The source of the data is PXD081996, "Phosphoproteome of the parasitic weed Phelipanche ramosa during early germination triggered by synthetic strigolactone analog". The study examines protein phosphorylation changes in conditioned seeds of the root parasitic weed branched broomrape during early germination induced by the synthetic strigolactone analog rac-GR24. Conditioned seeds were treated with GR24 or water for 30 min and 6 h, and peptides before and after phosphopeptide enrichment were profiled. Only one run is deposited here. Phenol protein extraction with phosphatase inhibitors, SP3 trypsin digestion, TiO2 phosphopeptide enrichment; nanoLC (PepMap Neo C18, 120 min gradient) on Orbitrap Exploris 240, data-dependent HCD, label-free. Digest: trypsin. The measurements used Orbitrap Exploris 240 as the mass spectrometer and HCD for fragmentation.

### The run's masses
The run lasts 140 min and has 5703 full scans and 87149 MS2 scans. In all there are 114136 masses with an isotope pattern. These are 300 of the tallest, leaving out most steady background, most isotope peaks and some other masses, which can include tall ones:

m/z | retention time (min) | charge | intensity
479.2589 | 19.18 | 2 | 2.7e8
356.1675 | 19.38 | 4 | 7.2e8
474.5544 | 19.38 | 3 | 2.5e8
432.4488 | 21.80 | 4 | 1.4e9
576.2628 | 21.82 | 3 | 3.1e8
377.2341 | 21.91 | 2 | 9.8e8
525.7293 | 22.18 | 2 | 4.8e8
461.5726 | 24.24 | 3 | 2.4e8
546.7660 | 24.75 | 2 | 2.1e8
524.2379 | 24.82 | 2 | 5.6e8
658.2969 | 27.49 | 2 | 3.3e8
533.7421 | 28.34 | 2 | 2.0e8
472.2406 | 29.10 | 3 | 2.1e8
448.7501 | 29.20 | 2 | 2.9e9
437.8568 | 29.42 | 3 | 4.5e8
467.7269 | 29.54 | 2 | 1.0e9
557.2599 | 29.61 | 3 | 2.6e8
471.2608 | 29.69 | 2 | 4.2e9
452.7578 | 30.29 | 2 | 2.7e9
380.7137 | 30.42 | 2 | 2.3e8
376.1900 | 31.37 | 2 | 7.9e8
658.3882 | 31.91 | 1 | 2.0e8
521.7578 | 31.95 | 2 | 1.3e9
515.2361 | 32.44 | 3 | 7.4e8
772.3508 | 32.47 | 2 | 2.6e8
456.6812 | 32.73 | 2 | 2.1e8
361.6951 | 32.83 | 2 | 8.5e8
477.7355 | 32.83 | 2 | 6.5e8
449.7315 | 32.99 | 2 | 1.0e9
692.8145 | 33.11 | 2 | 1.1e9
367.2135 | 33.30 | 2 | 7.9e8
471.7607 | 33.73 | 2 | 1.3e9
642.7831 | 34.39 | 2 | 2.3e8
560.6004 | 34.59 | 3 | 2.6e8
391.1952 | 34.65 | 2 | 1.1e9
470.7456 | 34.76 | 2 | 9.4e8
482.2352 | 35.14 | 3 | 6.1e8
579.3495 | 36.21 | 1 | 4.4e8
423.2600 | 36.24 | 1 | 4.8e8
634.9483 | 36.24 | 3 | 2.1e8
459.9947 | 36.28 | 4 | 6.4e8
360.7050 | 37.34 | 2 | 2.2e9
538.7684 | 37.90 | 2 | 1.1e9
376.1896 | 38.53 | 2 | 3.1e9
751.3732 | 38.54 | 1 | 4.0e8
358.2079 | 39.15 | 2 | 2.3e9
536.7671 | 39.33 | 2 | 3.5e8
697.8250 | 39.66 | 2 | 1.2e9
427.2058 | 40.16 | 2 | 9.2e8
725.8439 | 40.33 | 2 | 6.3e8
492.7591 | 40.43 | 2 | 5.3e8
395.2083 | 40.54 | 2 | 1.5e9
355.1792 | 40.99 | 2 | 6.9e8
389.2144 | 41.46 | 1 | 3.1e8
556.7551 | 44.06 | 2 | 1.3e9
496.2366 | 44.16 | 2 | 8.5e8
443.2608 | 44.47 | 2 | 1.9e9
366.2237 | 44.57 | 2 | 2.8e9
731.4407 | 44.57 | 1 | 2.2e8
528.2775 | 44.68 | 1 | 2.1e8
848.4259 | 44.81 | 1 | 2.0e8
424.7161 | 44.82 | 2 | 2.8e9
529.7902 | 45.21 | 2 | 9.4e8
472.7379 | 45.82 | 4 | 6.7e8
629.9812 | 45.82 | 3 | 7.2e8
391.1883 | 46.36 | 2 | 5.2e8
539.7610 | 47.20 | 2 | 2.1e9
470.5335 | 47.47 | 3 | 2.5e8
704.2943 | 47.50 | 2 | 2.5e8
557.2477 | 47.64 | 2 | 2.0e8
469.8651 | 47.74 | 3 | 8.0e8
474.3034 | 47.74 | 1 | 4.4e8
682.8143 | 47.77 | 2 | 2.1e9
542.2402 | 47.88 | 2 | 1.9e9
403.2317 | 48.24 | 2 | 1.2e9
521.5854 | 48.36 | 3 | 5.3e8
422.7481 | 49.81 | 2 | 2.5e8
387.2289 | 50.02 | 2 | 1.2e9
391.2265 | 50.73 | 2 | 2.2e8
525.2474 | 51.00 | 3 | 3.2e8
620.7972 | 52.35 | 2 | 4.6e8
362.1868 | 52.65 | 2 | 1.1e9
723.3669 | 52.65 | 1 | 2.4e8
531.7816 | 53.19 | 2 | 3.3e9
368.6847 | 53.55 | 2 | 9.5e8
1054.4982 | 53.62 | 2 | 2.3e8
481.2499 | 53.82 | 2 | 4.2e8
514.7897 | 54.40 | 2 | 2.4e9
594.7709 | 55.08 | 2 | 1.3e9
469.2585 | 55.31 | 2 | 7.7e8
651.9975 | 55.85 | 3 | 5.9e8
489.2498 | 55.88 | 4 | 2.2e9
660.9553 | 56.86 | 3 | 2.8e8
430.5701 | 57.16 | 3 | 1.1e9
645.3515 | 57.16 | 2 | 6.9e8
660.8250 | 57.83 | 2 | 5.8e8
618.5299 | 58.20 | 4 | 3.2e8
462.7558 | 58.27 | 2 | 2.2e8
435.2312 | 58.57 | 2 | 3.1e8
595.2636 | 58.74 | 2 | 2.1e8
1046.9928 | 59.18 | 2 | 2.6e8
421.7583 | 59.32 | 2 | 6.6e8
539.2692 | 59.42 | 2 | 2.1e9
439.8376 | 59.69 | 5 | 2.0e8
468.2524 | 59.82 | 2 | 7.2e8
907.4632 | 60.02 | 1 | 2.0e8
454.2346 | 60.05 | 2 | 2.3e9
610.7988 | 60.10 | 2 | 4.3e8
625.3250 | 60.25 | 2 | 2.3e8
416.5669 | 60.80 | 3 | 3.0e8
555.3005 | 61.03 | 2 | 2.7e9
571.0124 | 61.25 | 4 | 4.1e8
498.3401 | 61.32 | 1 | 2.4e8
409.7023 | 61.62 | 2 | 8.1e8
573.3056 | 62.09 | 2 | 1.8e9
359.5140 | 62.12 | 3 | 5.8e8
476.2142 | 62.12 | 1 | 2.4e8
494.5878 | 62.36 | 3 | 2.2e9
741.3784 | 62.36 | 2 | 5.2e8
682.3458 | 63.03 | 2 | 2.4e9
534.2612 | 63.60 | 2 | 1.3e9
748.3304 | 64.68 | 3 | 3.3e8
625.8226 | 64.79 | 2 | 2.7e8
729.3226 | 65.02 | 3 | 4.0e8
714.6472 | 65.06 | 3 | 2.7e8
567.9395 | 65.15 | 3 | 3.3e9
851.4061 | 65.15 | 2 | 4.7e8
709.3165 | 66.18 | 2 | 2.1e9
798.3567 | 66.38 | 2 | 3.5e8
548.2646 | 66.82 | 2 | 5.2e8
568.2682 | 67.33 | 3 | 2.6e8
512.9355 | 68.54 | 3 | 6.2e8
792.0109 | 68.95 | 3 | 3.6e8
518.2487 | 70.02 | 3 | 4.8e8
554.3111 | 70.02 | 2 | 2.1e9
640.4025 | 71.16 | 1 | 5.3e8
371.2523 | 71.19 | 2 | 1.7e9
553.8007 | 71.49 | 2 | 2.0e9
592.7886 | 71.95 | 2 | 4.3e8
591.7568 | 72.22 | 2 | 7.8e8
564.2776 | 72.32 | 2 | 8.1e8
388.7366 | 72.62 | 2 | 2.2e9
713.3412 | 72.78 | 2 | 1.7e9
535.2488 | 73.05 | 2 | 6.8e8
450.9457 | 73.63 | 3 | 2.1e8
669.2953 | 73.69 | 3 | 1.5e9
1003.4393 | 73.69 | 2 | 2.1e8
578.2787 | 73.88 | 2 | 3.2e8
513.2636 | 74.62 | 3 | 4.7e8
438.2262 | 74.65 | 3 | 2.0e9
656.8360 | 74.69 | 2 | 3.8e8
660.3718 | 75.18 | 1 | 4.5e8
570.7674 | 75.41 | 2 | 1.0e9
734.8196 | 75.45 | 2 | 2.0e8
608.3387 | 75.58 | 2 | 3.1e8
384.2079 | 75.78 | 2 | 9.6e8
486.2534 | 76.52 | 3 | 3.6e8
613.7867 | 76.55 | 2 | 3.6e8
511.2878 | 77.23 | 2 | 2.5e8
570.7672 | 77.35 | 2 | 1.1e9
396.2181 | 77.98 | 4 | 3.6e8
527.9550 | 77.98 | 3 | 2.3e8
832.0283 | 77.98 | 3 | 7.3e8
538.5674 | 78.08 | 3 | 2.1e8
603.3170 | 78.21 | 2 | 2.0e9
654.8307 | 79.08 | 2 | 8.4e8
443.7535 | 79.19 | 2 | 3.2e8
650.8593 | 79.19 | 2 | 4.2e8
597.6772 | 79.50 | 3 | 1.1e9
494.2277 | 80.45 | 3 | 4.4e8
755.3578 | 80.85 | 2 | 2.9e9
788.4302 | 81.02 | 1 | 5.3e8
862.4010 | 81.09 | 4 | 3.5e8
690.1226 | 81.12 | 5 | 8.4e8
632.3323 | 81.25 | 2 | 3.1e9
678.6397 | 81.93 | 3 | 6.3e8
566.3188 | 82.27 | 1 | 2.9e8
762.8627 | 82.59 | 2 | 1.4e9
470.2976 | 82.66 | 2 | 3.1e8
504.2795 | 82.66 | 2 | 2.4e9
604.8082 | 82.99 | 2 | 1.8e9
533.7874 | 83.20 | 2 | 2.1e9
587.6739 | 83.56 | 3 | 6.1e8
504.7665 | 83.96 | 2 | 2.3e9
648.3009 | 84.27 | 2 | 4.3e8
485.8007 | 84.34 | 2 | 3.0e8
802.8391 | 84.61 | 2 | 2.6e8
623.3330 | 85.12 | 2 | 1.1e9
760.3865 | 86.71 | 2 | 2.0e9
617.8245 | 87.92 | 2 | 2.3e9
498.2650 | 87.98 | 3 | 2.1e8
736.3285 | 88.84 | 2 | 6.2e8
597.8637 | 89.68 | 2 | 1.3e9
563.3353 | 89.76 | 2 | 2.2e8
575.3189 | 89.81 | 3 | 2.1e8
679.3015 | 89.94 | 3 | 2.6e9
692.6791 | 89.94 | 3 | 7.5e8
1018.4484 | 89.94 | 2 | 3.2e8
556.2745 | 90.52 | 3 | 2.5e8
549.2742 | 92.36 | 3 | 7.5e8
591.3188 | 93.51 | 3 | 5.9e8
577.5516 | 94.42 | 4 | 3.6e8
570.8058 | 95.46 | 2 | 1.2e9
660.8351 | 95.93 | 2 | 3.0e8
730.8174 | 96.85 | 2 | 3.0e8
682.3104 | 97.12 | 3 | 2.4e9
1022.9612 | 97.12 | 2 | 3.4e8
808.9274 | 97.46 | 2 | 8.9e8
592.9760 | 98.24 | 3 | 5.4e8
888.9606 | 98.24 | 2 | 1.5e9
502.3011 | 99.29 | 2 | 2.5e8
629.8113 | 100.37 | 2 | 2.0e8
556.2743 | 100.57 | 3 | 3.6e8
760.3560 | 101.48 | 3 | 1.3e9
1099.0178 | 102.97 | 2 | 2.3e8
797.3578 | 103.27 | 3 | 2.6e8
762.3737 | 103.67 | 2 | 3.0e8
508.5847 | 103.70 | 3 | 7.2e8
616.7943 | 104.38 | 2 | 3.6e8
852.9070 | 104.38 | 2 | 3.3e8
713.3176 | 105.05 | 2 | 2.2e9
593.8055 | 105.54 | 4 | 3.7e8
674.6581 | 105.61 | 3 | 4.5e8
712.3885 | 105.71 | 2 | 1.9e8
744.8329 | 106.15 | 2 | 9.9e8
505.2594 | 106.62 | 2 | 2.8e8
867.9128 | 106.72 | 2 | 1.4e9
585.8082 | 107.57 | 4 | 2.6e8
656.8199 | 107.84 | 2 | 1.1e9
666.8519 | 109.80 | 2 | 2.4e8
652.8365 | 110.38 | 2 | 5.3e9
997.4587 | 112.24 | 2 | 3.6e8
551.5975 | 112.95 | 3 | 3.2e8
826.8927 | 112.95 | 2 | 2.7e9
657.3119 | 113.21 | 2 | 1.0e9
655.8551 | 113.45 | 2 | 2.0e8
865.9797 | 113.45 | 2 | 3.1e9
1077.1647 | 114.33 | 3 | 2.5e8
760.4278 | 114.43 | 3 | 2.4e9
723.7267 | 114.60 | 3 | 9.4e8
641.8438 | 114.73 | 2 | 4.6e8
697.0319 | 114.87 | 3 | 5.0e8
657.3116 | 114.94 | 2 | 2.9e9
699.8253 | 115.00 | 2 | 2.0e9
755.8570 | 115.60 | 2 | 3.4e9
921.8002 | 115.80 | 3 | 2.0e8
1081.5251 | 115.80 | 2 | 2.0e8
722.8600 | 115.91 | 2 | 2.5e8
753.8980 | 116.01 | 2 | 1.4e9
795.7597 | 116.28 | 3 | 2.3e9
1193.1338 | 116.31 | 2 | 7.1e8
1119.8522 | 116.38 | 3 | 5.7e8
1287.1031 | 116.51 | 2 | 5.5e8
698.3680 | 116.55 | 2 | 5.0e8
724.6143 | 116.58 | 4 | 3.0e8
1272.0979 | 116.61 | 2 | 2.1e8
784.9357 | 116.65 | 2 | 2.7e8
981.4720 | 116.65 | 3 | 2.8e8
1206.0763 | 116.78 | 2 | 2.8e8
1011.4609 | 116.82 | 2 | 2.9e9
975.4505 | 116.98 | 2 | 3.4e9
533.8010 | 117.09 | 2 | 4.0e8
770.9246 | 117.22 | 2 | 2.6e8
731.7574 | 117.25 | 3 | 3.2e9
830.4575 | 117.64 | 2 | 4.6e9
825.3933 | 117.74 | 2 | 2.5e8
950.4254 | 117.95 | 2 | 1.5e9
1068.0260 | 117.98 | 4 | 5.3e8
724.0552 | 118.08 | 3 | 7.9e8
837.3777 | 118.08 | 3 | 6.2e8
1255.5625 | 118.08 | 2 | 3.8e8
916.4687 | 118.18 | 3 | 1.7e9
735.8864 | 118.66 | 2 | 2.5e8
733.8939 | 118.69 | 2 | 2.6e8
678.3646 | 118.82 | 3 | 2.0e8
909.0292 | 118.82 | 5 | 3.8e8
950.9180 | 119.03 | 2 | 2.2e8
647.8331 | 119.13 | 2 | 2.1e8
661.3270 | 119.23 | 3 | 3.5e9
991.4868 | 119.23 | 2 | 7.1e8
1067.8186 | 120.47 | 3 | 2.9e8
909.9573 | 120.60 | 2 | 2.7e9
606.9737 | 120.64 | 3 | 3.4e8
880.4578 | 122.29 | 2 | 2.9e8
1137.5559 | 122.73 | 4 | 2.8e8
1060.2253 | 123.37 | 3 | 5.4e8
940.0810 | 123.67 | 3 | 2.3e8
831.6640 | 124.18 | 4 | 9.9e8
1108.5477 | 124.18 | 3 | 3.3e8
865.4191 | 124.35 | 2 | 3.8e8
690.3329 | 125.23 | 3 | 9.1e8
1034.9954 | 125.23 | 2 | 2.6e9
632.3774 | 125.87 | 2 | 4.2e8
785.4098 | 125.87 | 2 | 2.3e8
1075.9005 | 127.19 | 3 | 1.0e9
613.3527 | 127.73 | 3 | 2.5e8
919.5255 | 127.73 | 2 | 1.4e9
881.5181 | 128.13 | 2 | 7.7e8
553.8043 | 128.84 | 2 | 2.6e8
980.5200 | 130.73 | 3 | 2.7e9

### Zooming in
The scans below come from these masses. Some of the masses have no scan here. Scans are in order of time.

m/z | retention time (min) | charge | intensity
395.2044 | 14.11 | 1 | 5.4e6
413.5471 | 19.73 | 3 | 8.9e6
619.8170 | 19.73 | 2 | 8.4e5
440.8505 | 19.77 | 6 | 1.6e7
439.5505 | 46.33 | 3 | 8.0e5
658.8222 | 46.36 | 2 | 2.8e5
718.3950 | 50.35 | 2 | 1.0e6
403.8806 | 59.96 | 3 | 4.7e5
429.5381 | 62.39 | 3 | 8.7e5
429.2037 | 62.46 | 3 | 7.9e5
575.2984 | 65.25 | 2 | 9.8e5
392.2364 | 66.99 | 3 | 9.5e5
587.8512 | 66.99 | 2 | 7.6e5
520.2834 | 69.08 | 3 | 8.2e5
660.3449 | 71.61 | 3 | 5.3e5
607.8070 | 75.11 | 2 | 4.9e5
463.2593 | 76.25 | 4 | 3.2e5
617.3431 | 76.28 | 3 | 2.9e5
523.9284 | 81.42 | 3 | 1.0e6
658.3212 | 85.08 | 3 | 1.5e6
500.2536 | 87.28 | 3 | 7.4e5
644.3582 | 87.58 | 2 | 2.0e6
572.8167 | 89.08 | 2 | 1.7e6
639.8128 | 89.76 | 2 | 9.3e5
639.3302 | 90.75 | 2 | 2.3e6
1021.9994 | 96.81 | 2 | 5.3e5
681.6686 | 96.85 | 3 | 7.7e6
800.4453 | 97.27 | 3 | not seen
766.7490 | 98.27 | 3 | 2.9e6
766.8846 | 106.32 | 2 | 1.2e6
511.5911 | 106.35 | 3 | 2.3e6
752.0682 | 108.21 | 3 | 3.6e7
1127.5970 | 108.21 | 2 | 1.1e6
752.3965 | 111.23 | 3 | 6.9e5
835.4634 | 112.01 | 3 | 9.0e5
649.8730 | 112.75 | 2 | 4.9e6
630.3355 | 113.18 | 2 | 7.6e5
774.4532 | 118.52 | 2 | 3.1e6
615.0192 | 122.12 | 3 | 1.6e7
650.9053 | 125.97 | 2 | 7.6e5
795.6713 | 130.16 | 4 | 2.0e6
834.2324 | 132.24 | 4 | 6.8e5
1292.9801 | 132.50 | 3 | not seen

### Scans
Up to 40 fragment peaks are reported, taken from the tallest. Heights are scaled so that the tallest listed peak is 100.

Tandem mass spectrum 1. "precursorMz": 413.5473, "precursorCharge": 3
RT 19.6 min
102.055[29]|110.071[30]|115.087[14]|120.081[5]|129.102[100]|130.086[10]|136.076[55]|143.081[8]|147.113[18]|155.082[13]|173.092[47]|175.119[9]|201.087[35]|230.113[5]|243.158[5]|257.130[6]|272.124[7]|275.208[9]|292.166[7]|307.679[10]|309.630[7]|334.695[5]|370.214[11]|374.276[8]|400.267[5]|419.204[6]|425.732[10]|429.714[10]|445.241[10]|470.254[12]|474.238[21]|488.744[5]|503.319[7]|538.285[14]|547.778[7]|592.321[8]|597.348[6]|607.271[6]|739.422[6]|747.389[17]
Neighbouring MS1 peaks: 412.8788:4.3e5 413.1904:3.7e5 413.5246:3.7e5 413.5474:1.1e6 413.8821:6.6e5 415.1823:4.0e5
Putative IDs:
1. YKAEDEQ[Deamidated]VKK (99%)
Fragment assignments: 129.102 [y(1)-18], 136.076 [imm. Y], 102.055 [imm. E], 474.238 [y(8)^2+], 147.113 [y(1)], 747.389 [y(6)], 538.285 [y(9)^2+], 307.679 [y(5)-18^2+], 130.086 [y(1)-17], 429.714 [y(7)-18^2+], 275.208 [y(2)], 374.276 [y(3)], 292.166 [b(2)], 503.319 [y(4)], 607.271 [b(5)]

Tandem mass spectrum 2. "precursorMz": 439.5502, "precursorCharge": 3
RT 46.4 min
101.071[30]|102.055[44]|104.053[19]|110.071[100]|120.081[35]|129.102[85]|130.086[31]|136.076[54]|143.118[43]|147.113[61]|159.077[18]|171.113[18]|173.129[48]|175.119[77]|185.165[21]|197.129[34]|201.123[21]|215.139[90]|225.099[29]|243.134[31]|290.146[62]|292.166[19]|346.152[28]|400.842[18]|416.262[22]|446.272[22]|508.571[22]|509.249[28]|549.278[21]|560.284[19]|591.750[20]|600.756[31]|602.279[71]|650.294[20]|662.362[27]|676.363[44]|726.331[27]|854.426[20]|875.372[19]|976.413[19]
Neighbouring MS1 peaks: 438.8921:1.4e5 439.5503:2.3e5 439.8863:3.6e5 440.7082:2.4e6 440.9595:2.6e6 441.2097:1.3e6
Putative IDs:
1. LGEYKDYTAEK (99%)
Fragment assignments: 129.102 [y(1)-18], 602.279 [y(10)^2+], 147.113 [y(1)], 136.076 [imm. Y], 102.055 [imm. E], 143.118 [a(2)], 130.086 [y(1)-17], 509.249 [y(8)^2+], 726.331 [y(6)], 854.426 [y(7)], 171.113 [b(2)]

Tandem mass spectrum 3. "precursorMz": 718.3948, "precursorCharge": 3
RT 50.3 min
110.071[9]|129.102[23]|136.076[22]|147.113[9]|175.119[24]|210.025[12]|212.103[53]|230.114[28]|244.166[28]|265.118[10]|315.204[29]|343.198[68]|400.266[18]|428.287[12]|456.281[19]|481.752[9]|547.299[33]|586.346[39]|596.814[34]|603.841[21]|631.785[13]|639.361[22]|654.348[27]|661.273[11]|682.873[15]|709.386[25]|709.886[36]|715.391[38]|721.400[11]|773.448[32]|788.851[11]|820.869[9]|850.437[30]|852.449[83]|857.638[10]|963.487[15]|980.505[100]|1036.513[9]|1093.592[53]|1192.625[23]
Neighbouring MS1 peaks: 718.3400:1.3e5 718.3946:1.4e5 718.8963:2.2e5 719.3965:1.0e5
Putative IDs:
1. FNNSGKARALLQHEWRPK via the M+1 peak (95%)
Fragment assignments: 980.505 [y(7)], 852.449 [y(6)], 1093.592 [y(8)], 586.346 [y(4)], 715.391 [y(5)], 547.299 [y(8)^2+], 244.166 [y(2)], 129.102 [y(1)-18], 639.361 [y(10)^2+], 603.841 [y(9)^2+], 400.266 [y(3)], 963.487 [y(7)-17], 147.113 [y(1)], 481.752 [y(7)-18^2+], 110.071 [imm. H]

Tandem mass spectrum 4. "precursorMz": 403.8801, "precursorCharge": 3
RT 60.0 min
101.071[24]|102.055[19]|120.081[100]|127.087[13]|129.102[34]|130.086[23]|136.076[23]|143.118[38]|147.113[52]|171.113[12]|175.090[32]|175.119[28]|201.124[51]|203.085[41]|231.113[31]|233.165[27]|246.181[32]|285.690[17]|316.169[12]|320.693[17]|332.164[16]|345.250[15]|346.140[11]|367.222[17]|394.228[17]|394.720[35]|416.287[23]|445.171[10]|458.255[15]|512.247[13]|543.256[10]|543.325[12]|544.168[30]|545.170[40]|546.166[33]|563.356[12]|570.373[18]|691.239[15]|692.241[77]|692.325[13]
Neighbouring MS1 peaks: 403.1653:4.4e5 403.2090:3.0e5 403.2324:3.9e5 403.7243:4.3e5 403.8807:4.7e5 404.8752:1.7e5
Putative IDs:
1. EFEAYGPIKR (90%)
Fragment assignments: 120.081 [imm. F], 175.119 [y(1)], 136.076 [imm. Y], 102.055 [a(1)], 570.373 [y(5)], 285.690 [y(5)^2+], 367.222 [y(6)^2+], 394.228 [y(7)-17^2+], 458.255 [y(8)-18^2+]

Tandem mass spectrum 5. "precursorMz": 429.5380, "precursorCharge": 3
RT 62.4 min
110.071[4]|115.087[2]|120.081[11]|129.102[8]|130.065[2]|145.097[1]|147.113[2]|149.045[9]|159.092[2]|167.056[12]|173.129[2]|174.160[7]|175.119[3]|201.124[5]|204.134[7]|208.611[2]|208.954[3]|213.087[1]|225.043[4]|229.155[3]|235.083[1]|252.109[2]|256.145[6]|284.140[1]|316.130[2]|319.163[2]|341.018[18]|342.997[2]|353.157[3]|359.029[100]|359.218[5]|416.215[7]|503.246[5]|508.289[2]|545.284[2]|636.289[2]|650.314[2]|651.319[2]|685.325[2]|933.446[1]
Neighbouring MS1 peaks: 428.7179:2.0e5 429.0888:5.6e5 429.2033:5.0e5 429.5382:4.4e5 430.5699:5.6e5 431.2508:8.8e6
Putative IDs:
1. TNHPWFGPDSK via the M+1 peak (75%)
Fragment assignments: 120.081 [imm. F], 129.102 [y(1)-18], 503.246 [y(5)], 110.071 [imm. H], 353.157 [b(3)], 147.113 [y(1)], 159.092 [imm. W], 651.319 [y(6) 13C], 636.289 [b(5)], 650.314 [y(6)], 933.446 [y(8)]

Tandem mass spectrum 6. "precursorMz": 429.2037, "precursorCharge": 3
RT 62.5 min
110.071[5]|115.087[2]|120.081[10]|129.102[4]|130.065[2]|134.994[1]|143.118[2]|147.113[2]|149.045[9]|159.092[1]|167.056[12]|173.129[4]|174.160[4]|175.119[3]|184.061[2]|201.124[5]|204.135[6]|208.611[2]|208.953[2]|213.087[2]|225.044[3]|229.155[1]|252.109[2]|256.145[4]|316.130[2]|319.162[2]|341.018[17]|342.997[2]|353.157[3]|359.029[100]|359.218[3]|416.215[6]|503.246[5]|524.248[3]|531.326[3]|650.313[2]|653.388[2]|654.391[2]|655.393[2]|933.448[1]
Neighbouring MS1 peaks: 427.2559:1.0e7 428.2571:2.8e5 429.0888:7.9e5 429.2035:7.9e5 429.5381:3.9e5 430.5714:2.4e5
Putative IDs:
1. TNHPWFGPDSK (75%)
Fragment assignments: 120.081 [imm. F], 110.071 [imm. H], 503.246 [y(5)], 129.102 [y(1)-18], 353.157 [b(3)], 650.313 [y(6)], 147.113 [y(1)], 933.448 [y(8)], 159.092 [imm. W]

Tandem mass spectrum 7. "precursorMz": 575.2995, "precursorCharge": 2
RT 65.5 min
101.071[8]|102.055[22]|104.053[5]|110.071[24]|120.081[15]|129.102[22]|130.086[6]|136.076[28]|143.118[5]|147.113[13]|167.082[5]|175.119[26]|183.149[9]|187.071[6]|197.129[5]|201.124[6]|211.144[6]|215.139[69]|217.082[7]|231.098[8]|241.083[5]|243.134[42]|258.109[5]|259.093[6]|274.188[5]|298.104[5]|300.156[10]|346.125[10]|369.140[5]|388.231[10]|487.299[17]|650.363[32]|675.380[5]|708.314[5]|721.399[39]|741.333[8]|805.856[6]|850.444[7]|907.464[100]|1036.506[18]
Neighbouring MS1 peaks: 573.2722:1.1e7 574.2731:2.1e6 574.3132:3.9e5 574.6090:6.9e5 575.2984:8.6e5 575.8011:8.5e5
Putative IDs:
1. VE[Methyl]GEAYVNVR (60%)
Fragment assignments: 907.464 [y(8)], 215.139 [a(2)], 243.134 [b(2)], 721.399 [y(6)], 650.363 [y(5)], 136.076 [imm. Y], 175.119 [y(1)], 102.055 [imm. E], 487.299 [y(4)], 388.231 [y(3)], 300.156 [b(3)], 850.444 [y(7)], 187.071 [internal GE], 258.109 [internal GEA], 274.188 [y(2)]

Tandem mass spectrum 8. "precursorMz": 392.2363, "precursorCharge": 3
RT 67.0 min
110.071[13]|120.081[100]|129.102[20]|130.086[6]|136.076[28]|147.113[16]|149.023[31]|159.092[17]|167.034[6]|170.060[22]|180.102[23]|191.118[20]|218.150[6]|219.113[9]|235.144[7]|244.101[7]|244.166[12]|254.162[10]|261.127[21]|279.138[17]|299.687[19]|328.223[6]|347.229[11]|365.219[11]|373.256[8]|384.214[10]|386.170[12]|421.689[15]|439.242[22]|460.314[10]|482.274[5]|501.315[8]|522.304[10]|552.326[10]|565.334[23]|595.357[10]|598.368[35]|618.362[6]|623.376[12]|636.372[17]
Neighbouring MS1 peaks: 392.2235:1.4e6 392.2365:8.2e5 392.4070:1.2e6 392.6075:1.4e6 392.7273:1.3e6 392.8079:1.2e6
Putative IDs:
1. RPQGLYISLK (99%)
Fragment assignments: 136.076 [imm. Y], 439.242 [b(4)], 129.102 [y(1)-18], 147.113 [y(1)], 623.376 [y(5)], 347.229 [y(3)], 254.162 [b(2)], 552.326 [b(5)], 460.314 [y(4)], 130.086 [y(1)-17]

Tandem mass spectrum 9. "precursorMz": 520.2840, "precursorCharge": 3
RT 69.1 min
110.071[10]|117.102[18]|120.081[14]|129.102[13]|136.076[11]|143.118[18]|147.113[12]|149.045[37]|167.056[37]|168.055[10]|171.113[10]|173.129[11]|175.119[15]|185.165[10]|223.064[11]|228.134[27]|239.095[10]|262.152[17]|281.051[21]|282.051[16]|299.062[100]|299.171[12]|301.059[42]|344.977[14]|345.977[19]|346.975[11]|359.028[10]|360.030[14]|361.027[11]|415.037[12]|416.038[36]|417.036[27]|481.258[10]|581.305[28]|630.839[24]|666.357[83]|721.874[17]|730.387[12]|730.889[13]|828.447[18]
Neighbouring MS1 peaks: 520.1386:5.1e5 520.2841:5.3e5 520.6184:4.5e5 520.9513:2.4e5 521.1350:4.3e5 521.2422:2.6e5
Putative IDs: no confident match

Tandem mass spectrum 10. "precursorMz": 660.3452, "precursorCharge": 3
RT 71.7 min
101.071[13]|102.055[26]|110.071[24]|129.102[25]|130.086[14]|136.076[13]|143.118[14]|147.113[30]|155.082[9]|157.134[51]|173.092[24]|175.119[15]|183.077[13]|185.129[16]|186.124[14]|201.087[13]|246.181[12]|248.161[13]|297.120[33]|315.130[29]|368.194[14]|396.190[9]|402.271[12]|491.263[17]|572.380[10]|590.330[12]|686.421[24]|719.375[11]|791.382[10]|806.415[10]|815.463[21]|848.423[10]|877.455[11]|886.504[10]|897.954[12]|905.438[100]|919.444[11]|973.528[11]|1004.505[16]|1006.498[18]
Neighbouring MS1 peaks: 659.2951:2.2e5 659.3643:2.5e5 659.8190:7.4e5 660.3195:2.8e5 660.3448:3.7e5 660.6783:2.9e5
Putative IDs:
1. AINAAHVEAESAENGIGVVK (99%)
Fragment assignments: 157.134 [a(2)], 297.120 [internal AEN-18], 147.113 [y(1)], 315.130 [internal AEN], 102.055 [imm. E], 129.102 [y(1)-18], 110.071 [imm. H], 686.421 [y(7)], 815.463 [y(8)], 1006.498 [b(10)], 185.129 [b(2)], 130.086 [y(1)-17], 897.954 [y(18)^2+], 246.181 [y(2)], 402.271 [y(4)], 877.455 [b(9)], 973.528 [y(10)], 572.380 [y(6)], 806.415 [b(8)], 886.504 [y(9)]

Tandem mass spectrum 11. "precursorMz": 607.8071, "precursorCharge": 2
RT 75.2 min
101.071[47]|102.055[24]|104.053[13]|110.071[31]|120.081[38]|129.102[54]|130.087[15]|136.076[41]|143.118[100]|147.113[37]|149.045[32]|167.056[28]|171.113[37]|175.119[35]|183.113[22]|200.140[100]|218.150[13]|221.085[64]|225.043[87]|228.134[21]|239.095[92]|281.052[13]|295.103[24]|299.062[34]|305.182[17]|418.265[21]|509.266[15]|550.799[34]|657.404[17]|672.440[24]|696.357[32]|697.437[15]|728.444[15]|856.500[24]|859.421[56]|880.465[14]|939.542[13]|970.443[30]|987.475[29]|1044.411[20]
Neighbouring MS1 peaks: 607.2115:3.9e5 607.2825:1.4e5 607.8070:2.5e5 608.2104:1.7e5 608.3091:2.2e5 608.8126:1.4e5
Putative IDs:
1. NLQYYEVSAK (99%)
Fragment assignments: 200.140 [a(2)], 859.421 [y(7)], 129.102 [y(1)-18], 101.071 [imm. Q], 136.076 [imm. Y], 147.113 [y(1)], 696.357 [y(6)], 987.475 [y(8)], 102.055 [imm. E], 228.134 [b(2)], 305.182 [y(3)], 130.087 [y(1)-17], 218.150 [y(2)]

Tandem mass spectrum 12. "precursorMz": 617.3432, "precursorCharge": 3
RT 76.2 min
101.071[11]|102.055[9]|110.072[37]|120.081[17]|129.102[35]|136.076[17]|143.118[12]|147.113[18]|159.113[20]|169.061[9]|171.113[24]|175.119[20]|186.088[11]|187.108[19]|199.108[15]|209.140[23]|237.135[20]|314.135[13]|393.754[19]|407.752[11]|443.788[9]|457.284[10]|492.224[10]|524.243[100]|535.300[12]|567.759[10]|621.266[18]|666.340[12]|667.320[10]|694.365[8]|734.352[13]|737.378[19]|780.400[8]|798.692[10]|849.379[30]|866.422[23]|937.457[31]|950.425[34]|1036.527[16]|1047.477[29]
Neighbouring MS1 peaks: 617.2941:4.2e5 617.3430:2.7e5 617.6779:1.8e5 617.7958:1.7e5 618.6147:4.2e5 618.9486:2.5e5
Putative IDs:
1. HVVKPGPVVAEAMFVNR (99%)
Fragment assignments: 110.072 [imm. H], 937.457 [y(8)], 866.422 [y(7)], 209.140 [a(2)], 175.119 [y(1)], 237.135 [b(2)], 737.378 [y(6)], 120.081 [imm. F], 1036.527 [y(9)], 666.340 [y(5)], 535.300 [y(4)], 407.752 [b(8)^2+], 457.284 [b(9)^2+], 102.055 [imm. E]

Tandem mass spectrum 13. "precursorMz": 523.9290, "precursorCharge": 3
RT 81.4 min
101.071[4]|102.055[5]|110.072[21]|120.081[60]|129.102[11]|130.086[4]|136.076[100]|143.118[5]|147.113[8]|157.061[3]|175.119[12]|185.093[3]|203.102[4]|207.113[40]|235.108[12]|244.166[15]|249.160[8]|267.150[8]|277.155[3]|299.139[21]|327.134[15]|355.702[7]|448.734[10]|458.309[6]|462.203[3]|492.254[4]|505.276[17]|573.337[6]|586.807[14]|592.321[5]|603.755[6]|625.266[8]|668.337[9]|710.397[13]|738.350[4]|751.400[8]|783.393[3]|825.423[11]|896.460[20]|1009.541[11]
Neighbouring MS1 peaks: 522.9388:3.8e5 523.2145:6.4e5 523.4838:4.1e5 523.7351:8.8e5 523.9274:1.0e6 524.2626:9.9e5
Putative IDs:
1. AYYYLADHDVALR (99%)
Fragment assignments: 136.076 [imm. Y], 207.113 [a(2)], 110.072 [imm. H], 299.139 [internal YY-28], 896.460 [y(8)], 505.276 [y(9)^2+], 327.134 [internal YY], 586.807 [y(10)^2+], 710.397 [y(6)], 175.119 [y(1)], 235.108 [b(2)], 1009.541 [y(9)], 825.423 [y(7)], 448.734 [y(8)^2+], 668.337 [y(11)^2+], 249.160 [internal YL-28], 355.702 [y(6)^2+], 573.337 [y(5)], 458.309 [y(4)], 277.155 [internal YL]

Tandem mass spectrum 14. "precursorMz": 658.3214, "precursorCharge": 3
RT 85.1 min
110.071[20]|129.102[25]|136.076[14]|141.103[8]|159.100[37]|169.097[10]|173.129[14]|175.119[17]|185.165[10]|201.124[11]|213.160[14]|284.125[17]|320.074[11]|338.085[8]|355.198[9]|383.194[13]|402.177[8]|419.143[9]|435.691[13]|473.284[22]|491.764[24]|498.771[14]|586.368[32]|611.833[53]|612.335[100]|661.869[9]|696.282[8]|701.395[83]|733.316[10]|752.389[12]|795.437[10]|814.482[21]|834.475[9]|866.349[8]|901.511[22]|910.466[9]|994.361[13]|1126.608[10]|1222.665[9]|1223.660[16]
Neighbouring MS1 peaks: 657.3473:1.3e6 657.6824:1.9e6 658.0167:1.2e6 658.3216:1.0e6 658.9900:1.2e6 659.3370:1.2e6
Putative IDs:
1. YTHYMTSSTSIDINLAR (99%)
Fragment assignments: 701.395 [y(6)], 586.368 [y(5)], 901.511 [y(8)], 473.284 [y(4)], 814.482 [y(7)], 110.071 [imm. H], 175.119 [y(1)], 136.076 [imm. Y], 402.177 [b(3)], 696.282 [b(5)], 866.349 [b(7)-18]

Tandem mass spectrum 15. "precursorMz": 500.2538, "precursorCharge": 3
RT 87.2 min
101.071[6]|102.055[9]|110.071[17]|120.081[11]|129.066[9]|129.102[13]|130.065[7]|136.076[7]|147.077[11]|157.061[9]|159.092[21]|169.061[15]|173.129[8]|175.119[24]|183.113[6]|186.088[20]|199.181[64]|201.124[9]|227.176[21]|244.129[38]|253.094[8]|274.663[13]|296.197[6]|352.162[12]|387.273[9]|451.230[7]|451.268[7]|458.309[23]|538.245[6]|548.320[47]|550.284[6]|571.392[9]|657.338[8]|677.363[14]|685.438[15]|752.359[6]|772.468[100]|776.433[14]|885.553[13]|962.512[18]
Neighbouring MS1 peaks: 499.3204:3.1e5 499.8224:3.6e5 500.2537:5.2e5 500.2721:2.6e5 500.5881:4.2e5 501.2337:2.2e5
Putative IDs:
1. GQVDHWVEPYIR (99%)
Fragment assignments: 548.320 [y(4)], 175.119 [y(1)], 159.092 [imm. W], 186.088 [b(2)], 962.512 [y(7)], 110.071 [imm. H], 169.061 [b(2)-17], 776.433 [y(6)], 677.363 [y(5)], 274.663 [y(4)^2+], 352.162 [internal VDH], 102.055 [imm. E], 657.338 [y(10)^2+], 451.268 [y(3)], 136.076 [imm. Y], 538.245 [internal VDHW], 550.284 [y(8)^2+], 101.071 [imm. Q]

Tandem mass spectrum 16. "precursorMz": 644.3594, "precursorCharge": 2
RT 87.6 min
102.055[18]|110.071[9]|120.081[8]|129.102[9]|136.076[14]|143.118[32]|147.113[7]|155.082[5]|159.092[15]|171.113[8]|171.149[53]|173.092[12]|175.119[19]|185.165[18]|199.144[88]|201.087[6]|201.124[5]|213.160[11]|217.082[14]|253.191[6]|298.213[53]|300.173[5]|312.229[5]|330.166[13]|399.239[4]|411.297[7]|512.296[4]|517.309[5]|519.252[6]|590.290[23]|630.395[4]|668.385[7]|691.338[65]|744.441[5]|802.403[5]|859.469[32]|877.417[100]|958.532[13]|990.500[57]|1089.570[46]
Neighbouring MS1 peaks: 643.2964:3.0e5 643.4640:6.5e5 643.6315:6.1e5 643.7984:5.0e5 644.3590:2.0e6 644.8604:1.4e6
Putative IDs:
1. VVVLWTANTER (99%)
Fragment assignments: 877.417 [y(7)], 199.144 [b(2)], 691.338 [y(6)], 990.500 [y(8)], 298.213 [b(3)], 171.149 [a(2)], 1089.570 [y(9)], 590.290 [y(5)], 175.119 [y(1)], 102.055 [imm. E], 185.165 [internal VL-28], 159.092 [imm. W], 173.092 [internal TA], 213.160 [internal VL], 411.297 [b(4)], 519.252 [y(4)], 312.229 [internal VVL], 155.082 [internal TA-18], 300.173 [internal LW], 399.239 [internal VLW]

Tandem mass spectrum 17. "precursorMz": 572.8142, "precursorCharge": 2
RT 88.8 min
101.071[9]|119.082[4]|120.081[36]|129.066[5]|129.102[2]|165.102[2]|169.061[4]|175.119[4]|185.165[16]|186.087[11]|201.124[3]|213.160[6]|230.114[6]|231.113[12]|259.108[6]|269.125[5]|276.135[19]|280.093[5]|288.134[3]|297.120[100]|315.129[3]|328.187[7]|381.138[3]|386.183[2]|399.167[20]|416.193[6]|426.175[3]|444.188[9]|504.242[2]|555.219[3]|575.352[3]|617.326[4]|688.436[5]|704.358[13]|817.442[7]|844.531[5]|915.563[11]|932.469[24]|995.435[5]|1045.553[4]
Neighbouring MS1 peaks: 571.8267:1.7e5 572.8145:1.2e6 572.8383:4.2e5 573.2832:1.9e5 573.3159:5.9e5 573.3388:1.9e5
Putative IDs:
1. VLDLSLEEAR (99%)
Fragment assignments: 932.469 [y(8)], 185.165 [a(2)], 704.358 [y(6)], 817.442 [y(7)], 328.187 [b(3)], 213.160 [b(2)], 1045.553 [y(9)], 617.326 [y(5)], 175.119 [y(1)], 504.242 [y(4)]

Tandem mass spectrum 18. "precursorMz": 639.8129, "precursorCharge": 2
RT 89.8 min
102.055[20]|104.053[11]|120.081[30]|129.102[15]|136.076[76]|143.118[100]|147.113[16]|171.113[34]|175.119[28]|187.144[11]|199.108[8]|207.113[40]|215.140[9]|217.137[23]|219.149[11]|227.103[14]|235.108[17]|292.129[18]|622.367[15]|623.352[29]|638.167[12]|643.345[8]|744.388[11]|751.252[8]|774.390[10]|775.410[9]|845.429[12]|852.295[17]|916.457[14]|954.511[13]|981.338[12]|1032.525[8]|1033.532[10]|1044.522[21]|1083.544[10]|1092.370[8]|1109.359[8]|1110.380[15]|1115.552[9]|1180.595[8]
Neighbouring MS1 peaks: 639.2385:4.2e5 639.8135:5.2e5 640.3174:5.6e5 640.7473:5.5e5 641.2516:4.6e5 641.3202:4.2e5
Putative IDs:
1. YAGAAAMYFVSK (99%)
Fragment assignments: 136.076 [imm. Y], 207.113 [a(2)], 120.081 [imm. F], 1044.522 [y(10)], 292.129 [b(3)], 235.108 [b(2)], 147.113 [y(1)], 129.102 [y(1)-18], 916.457 [y(8)], 845.429 [y(7)], 104.053 [imm. M], 774.390 [y(6)], 1115.552 [y(11)], 643.345 [y(5)]

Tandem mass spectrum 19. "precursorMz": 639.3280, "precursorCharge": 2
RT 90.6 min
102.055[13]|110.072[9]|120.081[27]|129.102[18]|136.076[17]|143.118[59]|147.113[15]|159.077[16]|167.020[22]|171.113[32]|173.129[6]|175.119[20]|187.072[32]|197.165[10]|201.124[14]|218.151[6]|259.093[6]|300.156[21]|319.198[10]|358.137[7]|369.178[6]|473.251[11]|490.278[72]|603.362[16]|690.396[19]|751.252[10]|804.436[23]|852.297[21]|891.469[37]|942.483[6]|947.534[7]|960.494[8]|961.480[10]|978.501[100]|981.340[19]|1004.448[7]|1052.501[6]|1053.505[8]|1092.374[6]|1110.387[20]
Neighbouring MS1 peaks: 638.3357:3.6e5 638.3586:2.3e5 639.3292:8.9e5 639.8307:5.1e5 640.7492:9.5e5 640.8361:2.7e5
Putative IDs:
1. N[Deamidated]AISSNSIPAFR (98%)
Fragment assignments: 978.501 [y(9)], 490.278 [y(4)], 891.469 [y(8)], 187.072 [b(2)], 120.081 [imm. F], 804.436 [y(7)], 300.156 [b(3)], 175.119 [y(1)], 690.396 [y(6)], 159.077 [a(2)], 603.362 [y(5)], 201.124 [internal IS], 473.251 [y(4)-17], 961.480 [y(9)-17], 960.494 [y(9)-18], 369.178 [b(4)-18], 173.129 [internal IS-28]

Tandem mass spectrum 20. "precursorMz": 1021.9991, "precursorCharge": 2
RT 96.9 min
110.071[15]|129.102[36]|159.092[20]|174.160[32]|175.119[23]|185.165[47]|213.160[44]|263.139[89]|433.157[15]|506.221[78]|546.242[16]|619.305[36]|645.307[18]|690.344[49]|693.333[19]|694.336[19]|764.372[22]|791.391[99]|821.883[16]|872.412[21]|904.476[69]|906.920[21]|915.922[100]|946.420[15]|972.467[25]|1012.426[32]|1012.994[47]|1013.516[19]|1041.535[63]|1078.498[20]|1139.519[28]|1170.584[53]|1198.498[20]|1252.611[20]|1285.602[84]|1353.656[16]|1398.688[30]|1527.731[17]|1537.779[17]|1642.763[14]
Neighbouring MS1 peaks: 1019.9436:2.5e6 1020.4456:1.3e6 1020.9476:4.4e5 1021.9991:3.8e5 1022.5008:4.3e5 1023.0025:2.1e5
Putative IDs:
1. ALTTEEIDQ[Deamidated]HLTAISERD (99%)
Fragment assignments: 791.391 [y(7)], 1285.602 [y(11)], 506.221 [y(4)], 904.476 [y(8)], 1041.535 [y(9)], 1170.584 [y(10)], 690.344 [y(6)], 1012.994 [parent-18^2+], 619.305 [y(5)], 1398.688 [y(12)], 1139.519 [b(10)], 764.372 [y(13)^2+], 1252.611 [b(11)], 645.307 [b(6)], 1527.731 [y(13)], 1537.779 [b(14)], 1353.656 [b(12)], 110.071 [imm. H]

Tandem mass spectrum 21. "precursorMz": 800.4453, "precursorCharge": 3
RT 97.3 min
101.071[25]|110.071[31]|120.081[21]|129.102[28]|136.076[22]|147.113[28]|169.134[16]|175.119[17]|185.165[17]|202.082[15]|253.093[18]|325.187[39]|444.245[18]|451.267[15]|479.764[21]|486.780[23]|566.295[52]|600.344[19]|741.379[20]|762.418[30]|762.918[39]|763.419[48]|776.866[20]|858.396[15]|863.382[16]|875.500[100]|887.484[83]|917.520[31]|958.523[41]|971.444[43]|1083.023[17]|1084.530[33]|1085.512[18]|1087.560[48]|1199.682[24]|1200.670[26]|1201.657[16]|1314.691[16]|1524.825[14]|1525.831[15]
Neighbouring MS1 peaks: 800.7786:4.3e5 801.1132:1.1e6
Putative IDs:
1. LSLHDPVLPLNIEAPSKED[Methyl]AVK (55%)
2. LSLHDPVLPLNIEAPSKE[Methyl]DAVK (25%)
3. LSLHDPVLPLNIEAPSK[Methyl]EDAVK (5%)
Localization is not certain.
Fragment assignments, taking the likeliest candidate: 875.500 [b(8)], 887.484 [y(8)], 566.295 [b(5)], 1087.560 [y(10)], 763.419 [y(14)^2+ 13C], 958.523 [y(9)], 325.187 [internal PLN], 762.918 [y(14)^2+], 917.520 [y(17)^2+], 110.071 [imm. H], 762.418 [b(7)], 147.113 [y(1)], 129.102 [y(1)-18], 1199.682 [b(11)], 486.780 [b(9)^2+], 479.764 [y(9)^2+], 600.344 [b(11)^2+], 444.245 [y(8)^2+], 253.093 [internal HD], 1314.691 [y(12)], 1525.831 [y(14) 13C], 451.267 [b(4)], 1524.825 [y(14)]

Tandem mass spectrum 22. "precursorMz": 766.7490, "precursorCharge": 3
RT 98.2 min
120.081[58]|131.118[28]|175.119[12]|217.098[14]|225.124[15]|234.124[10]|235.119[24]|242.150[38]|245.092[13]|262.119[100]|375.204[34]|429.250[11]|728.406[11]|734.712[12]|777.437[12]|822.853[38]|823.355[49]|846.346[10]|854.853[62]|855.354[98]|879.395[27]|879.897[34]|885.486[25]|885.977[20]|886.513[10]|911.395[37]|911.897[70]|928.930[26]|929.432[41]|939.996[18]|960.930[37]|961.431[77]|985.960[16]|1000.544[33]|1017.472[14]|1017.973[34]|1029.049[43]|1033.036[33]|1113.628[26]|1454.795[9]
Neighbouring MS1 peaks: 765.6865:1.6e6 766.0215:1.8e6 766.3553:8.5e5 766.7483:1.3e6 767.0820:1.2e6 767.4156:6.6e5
Putative IDs:
1. TNVNPSEVGDIVVGSVLAPGSQR via the M+3 peak (45%)
2. LGAM[Oxidation]QLDVEVKLLGRDGGSAPR (15%)
More than one peptide fits the precursor and some of the fragments.
Fragment assignments, taking the likeliest candidate: 175.119 [y(1)], 777.437 [y(16)^2+], 728.406 [y(7)], 1454.795 [y(15)]

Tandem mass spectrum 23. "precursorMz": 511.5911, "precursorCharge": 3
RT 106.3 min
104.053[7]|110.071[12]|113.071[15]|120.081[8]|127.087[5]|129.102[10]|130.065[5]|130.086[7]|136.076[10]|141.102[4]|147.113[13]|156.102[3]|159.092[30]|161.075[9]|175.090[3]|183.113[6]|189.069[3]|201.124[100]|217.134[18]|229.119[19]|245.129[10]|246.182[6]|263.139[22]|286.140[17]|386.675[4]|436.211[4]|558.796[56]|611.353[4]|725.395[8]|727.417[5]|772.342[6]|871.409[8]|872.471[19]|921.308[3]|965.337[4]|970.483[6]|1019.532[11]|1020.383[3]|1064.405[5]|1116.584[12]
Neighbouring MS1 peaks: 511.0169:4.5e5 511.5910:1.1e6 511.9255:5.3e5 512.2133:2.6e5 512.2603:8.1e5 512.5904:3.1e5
Putative IDs:
1. DLGMPFFNHEVVK (99%)
Fragment assignments: 201.124 [a(2)], 558.796 [y(9)^2+], 229.119 [b(2)], 872.471 [y(7)], 217.134 [internal PF-28], 286.140 [b(3)], 147.113 [y(1)], 1116.584 [y(9)], 110.071 [imm. H], 1019.532 [y(8)], 245.129 [internal PF], 129.102 [y(1)-18], 161.075 [internal GM-28], 120.081 [imm. F], 725.395 [y(6)], 104.053 [imm. M], 130.086 [y(1)-17], 772.342 [internal PFFNHE], 246.182 [y(2)], 611.353 [y(5)], 189.069 [internal GM]

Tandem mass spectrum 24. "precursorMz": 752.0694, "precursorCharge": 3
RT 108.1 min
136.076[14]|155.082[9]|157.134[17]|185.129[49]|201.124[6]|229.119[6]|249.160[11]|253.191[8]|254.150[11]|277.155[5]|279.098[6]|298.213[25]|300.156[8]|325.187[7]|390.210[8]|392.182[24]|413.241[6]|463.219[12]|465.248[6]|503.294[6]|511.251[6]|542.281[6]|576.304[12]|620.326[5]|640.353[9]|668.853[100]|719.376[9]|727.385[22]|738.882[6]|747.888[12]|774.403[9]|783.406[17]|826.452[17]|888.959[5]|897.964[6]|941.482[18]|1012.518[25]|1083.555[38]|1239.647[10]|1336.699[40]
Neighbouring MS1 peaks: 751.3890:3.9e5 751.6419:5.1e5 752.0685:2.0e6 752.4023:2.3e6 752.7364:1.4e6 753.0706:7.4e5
Putative IDs:
1. LALYDIAGTPGVAADVSHINTR (99%)
Fragment assignments: 668.853 [y(13)^2+], 185.129 [b(2)], 1336.699 [y(13)], 1083.555 [y(10)], 1012.518 [y(9)], 298.213 [b(3)], 392.182 [internal LYD], 727.385 [y(6)], 941.482 [y(8)], 826.452 [y(7)], 783.406 [y(16)^2+], 157.134 [a(2)], 136.076 [imm. Y], 576.304 [b(5)], 463.219 [internal ALYD], 747.888 [y(15)^2+], 254.150 [internal PGV], 249.160 [internal LY-28], 1239.647 [y(12)], 719.376 [y(14)^2+], 155.082 [internal PG], 640.353 [y(5)], 774.403 [y(16)-18^2+], 390.210 [y(3)], 300.156 [internal DIA], 325.187 [internal PGVA], 503.294 [y(4)], 738.882 [y(15)-18^2+], 542.281 [y(10)^2+], 279.098 [internal YD], 511.251 [internal PGVAAD], 201.124 [internal DI-28], 229.119 [internal DI], 277.155 [internal LY], 620.326 [y(12)^2+]

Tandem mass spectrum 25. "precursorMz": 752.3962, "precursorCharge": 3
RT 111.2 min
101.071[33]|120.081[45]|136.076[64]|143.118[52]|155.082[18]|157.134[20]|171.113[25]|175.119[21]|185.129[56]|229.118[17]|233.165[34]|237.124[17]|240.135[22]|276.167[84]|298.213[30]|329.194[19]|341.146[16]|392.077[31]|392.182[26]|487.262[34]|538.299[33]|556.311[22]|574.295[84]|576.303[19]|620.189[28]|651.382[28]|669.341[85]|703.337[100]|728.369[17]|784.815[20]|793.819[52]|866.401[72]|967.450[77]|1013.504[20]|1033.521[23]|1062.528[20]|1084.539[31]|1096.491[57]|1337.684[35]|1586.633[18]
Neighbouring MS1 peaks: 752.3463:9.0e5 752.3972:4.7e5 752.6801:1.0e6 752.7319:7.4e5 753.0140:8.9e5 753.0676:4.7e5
Relative to scan 24, this peptide measures about 0.98 Da heavier. The peaks in common include that scan's b(2), b(3) and b(5). Moved by the same mass, divided by the ion's charge: scan 24's y(6) to 728.369, y(9) to 1013.504, y(10) to 1084.539, y(13) to 1337.684, y(13)^2+ to 669.341.
Putative IDs:
1. LALYDIAGTPGVAADVSHIN[Deamidated]TR (90%)
Fragment assignments: 669.341 [y(13)^2+], 276.167 [y(2)], 136.076 [imm. Y], 185.129 [b(2)], 1337.684 [y(13)], 1084.539 [y(10)], 298.213 [b(3)], 392.182 [internal LYD], 175.119 [y(1)], 157.134 [a(2)], 1013.504 [y(9)], 576.303 [b(5)], 728.369 [y(6)]

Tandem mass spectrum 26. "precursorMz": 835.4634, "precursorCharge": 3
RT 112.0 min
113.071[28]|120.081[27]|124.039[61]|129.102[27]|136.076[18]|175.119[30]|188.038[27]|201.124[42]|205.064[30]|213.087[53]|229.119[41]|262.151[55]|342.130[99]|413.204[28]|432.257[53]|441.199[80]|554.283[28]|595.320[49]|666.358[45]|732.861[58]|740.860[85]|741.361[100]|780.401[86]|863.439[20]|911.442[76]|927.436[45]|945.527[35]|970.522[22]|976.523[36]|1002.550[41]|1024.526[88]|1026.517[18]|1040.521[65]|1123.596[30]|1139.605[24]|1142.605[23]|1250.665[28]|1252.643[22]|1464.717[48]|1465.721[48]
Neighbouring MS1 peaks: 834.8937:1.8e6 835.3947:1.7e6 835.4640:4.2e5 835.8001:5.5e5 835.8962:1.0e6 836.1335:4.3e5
Putative IDs: unassigned

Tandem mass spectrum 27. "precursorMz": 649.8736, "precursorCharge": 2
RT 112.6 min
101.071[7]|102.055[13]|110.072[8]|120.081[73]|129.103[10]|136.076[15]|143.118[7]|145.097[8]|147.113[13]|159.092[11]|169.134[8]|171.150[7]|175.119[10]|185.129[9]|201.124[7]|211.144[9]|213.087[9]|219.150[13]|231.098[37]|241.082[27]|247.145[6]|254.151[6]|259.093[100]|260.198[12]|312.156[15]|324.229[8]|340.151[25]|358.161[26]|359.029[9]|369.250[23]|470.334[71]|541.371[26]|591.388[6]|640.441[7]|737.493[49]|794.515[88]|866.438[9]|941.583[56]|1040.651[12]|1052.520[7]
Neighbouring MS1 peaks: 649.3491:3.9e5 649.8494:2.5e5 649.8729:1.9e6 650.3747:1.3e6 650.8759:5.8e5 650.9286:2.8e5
Putative IDs:
1. EEVFGPVAPLLK (99%)
Fragment assignments: 259.093 [b(2)], 794.515 [y(8)], 120.081 [imm. F], 470.334 [y(4)], 941.583 [y(9)], 737.493 [y(7)], 231.098 [a(2)], 241.082 [b(2)-18], 541.371 [y(5)], 358.161 [b(3)], 340.151 [b(3)-18], 369.250 [y(7)^2+], 147.113 [y(1)], 219.150 [internal VF-28], 102.055 [a(1)], 1040.651 [y(10)], 260.198 [y(2)], 129.103 [y(1)-18], 211.144 [internal PL], 324.229 [internal PLL], 640.441 [y(6)], 247.145 [internal VF], 591.388 [internal PVAPLL], 254.151 [internal GPV]

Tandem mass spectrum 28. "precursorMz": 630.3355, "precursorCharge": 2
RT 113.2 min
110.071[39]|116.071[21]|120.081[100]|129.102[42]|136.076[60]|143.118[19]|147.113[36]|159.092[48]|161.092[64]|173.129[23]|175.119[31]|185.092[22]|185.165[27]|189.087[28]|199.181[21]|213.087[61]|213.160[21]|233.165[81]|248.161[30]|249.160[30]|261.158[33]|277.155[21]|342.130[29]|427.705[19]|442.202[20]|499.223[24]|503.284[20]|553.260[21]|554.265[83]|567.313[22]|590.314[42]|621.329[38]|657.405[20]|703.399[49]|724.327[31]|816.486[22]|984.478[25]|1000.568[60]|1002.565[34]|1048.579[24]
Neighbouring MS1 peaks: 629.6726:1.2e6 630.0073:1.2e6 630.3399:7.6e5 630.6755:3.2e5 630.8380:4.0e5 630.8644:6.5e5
Putative IDs:
1. QEWLLSELGGK (99%)
Fragment assignments: 703.399 [y(7)], 159.092 [imm. W], 590.314 [y(6)], 129.102 [y(1)-18], 621.329 [parent-18^2+], 147.113 [y(1)], 1002.565 [y(9)], 261.158 [y(3)], 816.486 [y(8)], 503.284 [y(5)]

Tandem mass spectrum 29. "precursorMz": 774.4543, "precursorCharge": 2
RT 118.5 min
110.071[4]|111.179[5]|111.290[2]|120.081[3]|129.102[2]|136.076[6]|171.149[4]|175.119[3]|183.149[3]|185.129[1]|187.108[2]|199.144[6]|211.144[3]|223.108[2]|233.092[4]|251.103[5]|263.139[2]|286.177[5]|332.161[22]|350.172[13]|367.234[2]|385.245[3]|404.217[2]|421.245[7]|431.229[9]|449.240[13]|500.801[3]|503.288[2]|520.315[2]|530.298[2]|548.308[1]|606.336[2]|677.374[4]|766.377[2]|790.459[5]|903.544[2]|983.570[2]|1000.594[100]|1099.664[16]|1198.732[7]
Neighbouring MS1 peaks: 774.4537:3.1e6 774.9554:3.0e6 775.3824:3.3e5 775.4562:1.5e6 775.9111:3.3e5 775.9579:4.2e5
Putative IDs: no reliable match

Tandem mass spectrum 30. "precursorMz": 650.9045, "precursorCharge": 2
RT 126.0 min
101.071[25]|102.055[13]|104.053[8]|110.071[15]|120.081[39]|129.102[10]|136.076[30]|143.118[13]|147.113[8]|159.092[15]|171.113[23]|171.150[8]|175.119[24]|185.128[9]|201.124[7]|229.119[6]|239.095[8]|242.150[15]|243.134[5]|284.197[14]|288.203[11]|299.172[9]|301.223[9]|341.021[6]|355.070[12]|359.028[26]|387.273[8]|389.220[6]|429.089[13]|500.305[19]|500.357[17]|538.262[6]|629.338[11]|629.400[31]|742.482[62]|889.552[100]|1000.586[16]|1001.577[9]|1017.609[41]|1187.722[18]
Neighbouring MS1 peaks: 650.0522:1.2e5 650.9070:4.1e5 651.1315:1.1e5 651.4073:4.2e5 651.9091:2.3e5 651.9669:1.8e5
Putative IDs:
1. LGLQFIELVLR (99%)
Fragment assignments: 889.552 [y(7)], 742.482 [y(6)], 1017.609 [y(8)], 120.081 [imm. F], 629.400 [y(5)], 101.071 [imm. Q], 175.119 [y(1)], 171.113 [b(2)], 500.305 [y(8)-18^2+], 1187.722 [y(10)], 500.357 [y(4)], 1000.586 [y(8)-17], 242.150 [internal LQ], 284.197 [b(3)], 102.055 [imm. E], 143.118 [a(2)], 288.203 [y(2)], 299.172 [internal GLQ], 387.273 [y(3)], 389.220 [internal LQF], 243.134 [internal IE]

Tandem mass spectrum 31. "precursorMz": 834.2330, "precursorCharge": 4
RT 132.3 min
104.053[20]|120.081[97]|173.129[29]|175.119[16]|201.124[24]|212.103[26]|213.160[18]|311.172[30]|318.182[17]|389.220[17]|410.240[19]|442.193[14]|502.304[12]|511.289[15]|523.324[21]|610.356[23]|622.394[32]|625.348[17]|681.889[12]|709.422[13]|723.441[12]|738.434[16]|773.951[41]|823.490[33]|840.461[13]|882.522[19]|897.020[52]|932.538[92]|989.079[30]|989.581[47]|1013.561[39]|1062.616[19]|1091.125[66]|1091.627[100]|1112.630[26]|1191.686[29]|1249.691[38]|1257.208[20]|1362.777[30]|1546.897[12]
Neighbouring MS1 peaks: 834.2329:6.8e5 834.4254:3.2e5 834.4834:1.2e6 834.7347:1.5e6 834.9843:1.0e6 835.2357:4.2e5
Putative IDs:
1. ISPNVVLVMSIGFIAFVAILHVMGKLYFVR (99%)
Fragment assignments: 1091.627 [y(19)^2+ 13C], 120.081 [imm. F], 932.538 [y(16)^2+], 1091.125 [y(19)^2+], 897.020 [y(15)^2+], 989.581 [y(17)^2+ 13C], 773.951 [y(13)^2+], 1013.561 [y(8)], 1249.691 [y(10)], 823.490 [y(14)^2+], 622.394 [internal PNVVLV], 989.079 [y(17)^2+], 311.172 [internal PNV], 1362.777 [y(11)], 173.129 [a(2)], 212.103 [internal PN], 1112.630 [y(9)], 201.124 [b(2)], 610.356 [b(6)], 523.324 [internal PNVVL], 104.053 [imm. M], 410.240 [internal PNVV], 1062.616 [y(18)^2+], 882.522 [y(7)], 213.160 [internal VL], 625.348 [y(10)^2+], 318.182 [internal IGF], 389.220 [internal GFIA], 175.119 [y(1)], 738.434 [y(12)^2+], 511.289 [b(5)], 681.889 [y(11)^2+], 723.441 [b(7)], 1546.897 [y(13)]

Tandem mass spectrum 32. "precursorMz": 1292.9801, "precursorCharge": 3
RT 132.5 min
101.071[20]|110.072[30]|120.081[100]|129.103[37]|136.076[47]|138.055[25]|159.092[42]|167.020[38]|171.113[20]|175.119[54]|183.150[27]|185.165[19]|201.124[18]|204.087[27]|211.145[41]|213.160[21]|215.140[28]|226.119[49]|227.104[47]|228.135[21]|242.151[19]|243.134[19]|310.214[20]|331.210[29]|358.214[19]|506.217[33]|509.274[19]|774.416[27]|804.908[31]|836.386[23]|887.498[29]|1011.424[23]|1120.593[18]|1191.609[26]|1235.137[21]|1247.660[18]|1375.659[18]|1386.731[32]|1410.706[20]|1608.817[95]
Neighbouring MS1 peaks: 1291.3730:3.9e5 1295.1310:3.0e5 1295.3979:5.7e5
Putative IDs:
1. ELPDDYFVVLVGDM[Oxidation]ITEEALPTYQTMLNTLDGVR via the M+3 peak (45%)
2. EIPDDYFVVLVGDM[Oxidation]ITEEALPTYQTMLNTLDGVR via the M+3 peak (45%)
Mass alone cannot separate the I and L versions.
Fragment assignments, taking the likeliest candidate: 120.081 [imm. F], 1608.817 [y(14)], 175.119 [y(1)], 136.076 [imm. Y], 211.145 [internal LP], 804.908 [y(14)^2+], 887.498 [y(8)], 331.210 [y(3)], 215.140 [a(2)], 183.150 [internal LP-28], 774.416 [y(7)], 1191.609 [b(10)], 213.160 [internal VL], 228.135 [internal LN], 1410.706 [y(12)], 101.071 [imm. Q], 509.274 [internal YFVV], 243.134 [b(2)], 185.165 [internal VL-28], 1247.660 [y(11)]

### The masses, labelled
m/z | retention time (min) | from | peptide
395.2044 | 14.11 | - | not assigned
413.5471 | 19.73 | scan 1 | YKAEDEQ[Deamidated]VKK
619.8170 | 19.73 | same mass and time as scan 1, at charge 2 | YKAEDEQ[Deamidated]VKK
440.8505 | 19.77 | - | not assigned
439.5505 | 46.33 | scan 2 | LGEYKDYTAEK
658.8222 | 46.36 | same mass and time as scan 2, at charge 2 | LGEYKDYTAEK
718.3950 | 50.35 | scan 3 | FNNSGKARALLQHEWRPK via the M+1 peak
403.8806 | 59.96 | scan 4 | EFEAYGPIKR
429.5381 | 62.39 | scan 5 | TNHPWFGPDSK via the M+1 peak (uncertain)
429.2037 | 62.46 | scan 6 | TNHPWFGPDSK (uncertain)
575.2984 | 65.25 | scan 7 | VE[Methyl]GEAYVNVR (uncertain)
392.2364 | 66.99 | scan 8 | RPQGLYISLK
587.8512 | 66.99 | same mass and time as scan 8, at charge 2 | RPQGLYISLK
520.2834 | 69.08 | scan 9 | not assigned
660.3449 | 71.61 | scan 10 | AINAAHVEAESAENGIGVVK
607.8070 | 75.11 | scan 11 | NLQYYEVSAK
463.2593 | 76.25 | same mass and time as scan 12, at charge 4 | HVVKPGPVVAEAMFVNR
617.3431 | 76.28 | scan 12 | HVVKPGPVVAEAMFVNR
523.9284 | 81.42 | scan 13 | AYYYLADHDVALR
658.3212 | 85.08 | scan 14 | YTHYMTSSTSIDINLAR
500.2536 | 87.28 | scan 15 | GQVDHWVEPYIR
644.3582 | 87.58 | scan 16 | VVVLWTANTER
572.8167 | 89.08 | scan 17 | VLDLSLEEAR
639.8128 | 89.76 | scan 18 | YAGAAAMYFVSK
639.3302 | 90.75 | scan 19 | N[Deamidated]AISSNSIPAFR
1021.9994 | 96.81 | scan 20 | ALTTEEIDQ[Deamidated]HLTAISERD
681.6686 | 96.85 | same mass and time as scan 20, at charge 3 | ALTTEEIDQ[Deamidated]HLTAISERD
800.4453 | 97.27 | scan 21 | LSLHDPVLPLNIEAPSKED[Methyl]AVK (site uncertain)
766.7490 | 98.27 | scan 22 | TNVNPSEVGDIVVGSVLAPGSQR via the M+3 peak (only a guess)
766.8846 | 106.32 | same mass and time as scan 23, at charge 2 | DLGMPFFNHEVVK
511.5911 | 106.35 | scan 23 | DLGMPFFNHEVVK
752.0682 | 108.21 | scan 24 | LALYDIAGTPGVAADVSHINTR
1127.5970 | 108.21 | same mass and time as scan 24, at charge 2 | LALYDIAGTPGVAADVSHINTR
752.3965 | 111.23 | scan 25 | LALYDIAGTPGVAADVSHIN[Deamidated]TR
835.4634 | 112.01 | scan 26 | not assigned
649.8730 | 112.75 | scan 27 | EEVFGPVAPLLK
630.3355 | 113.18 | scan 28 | QEWLLSELGGK
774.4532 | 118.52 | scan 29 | not assigned
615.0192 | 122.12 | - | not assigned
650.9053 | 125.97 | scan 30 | LGLQFIELVLR
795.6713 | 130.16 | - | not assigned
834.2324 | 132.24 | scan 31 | ISPNVVLVMSIGFIAFVAILHVMGKLYFVR
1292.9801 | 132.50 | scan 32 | ELPDDYFVVLVGDM[Oxidation]ITEEALPTYQTMLNTLDGVR via the M+3 peak (I or L uncertain)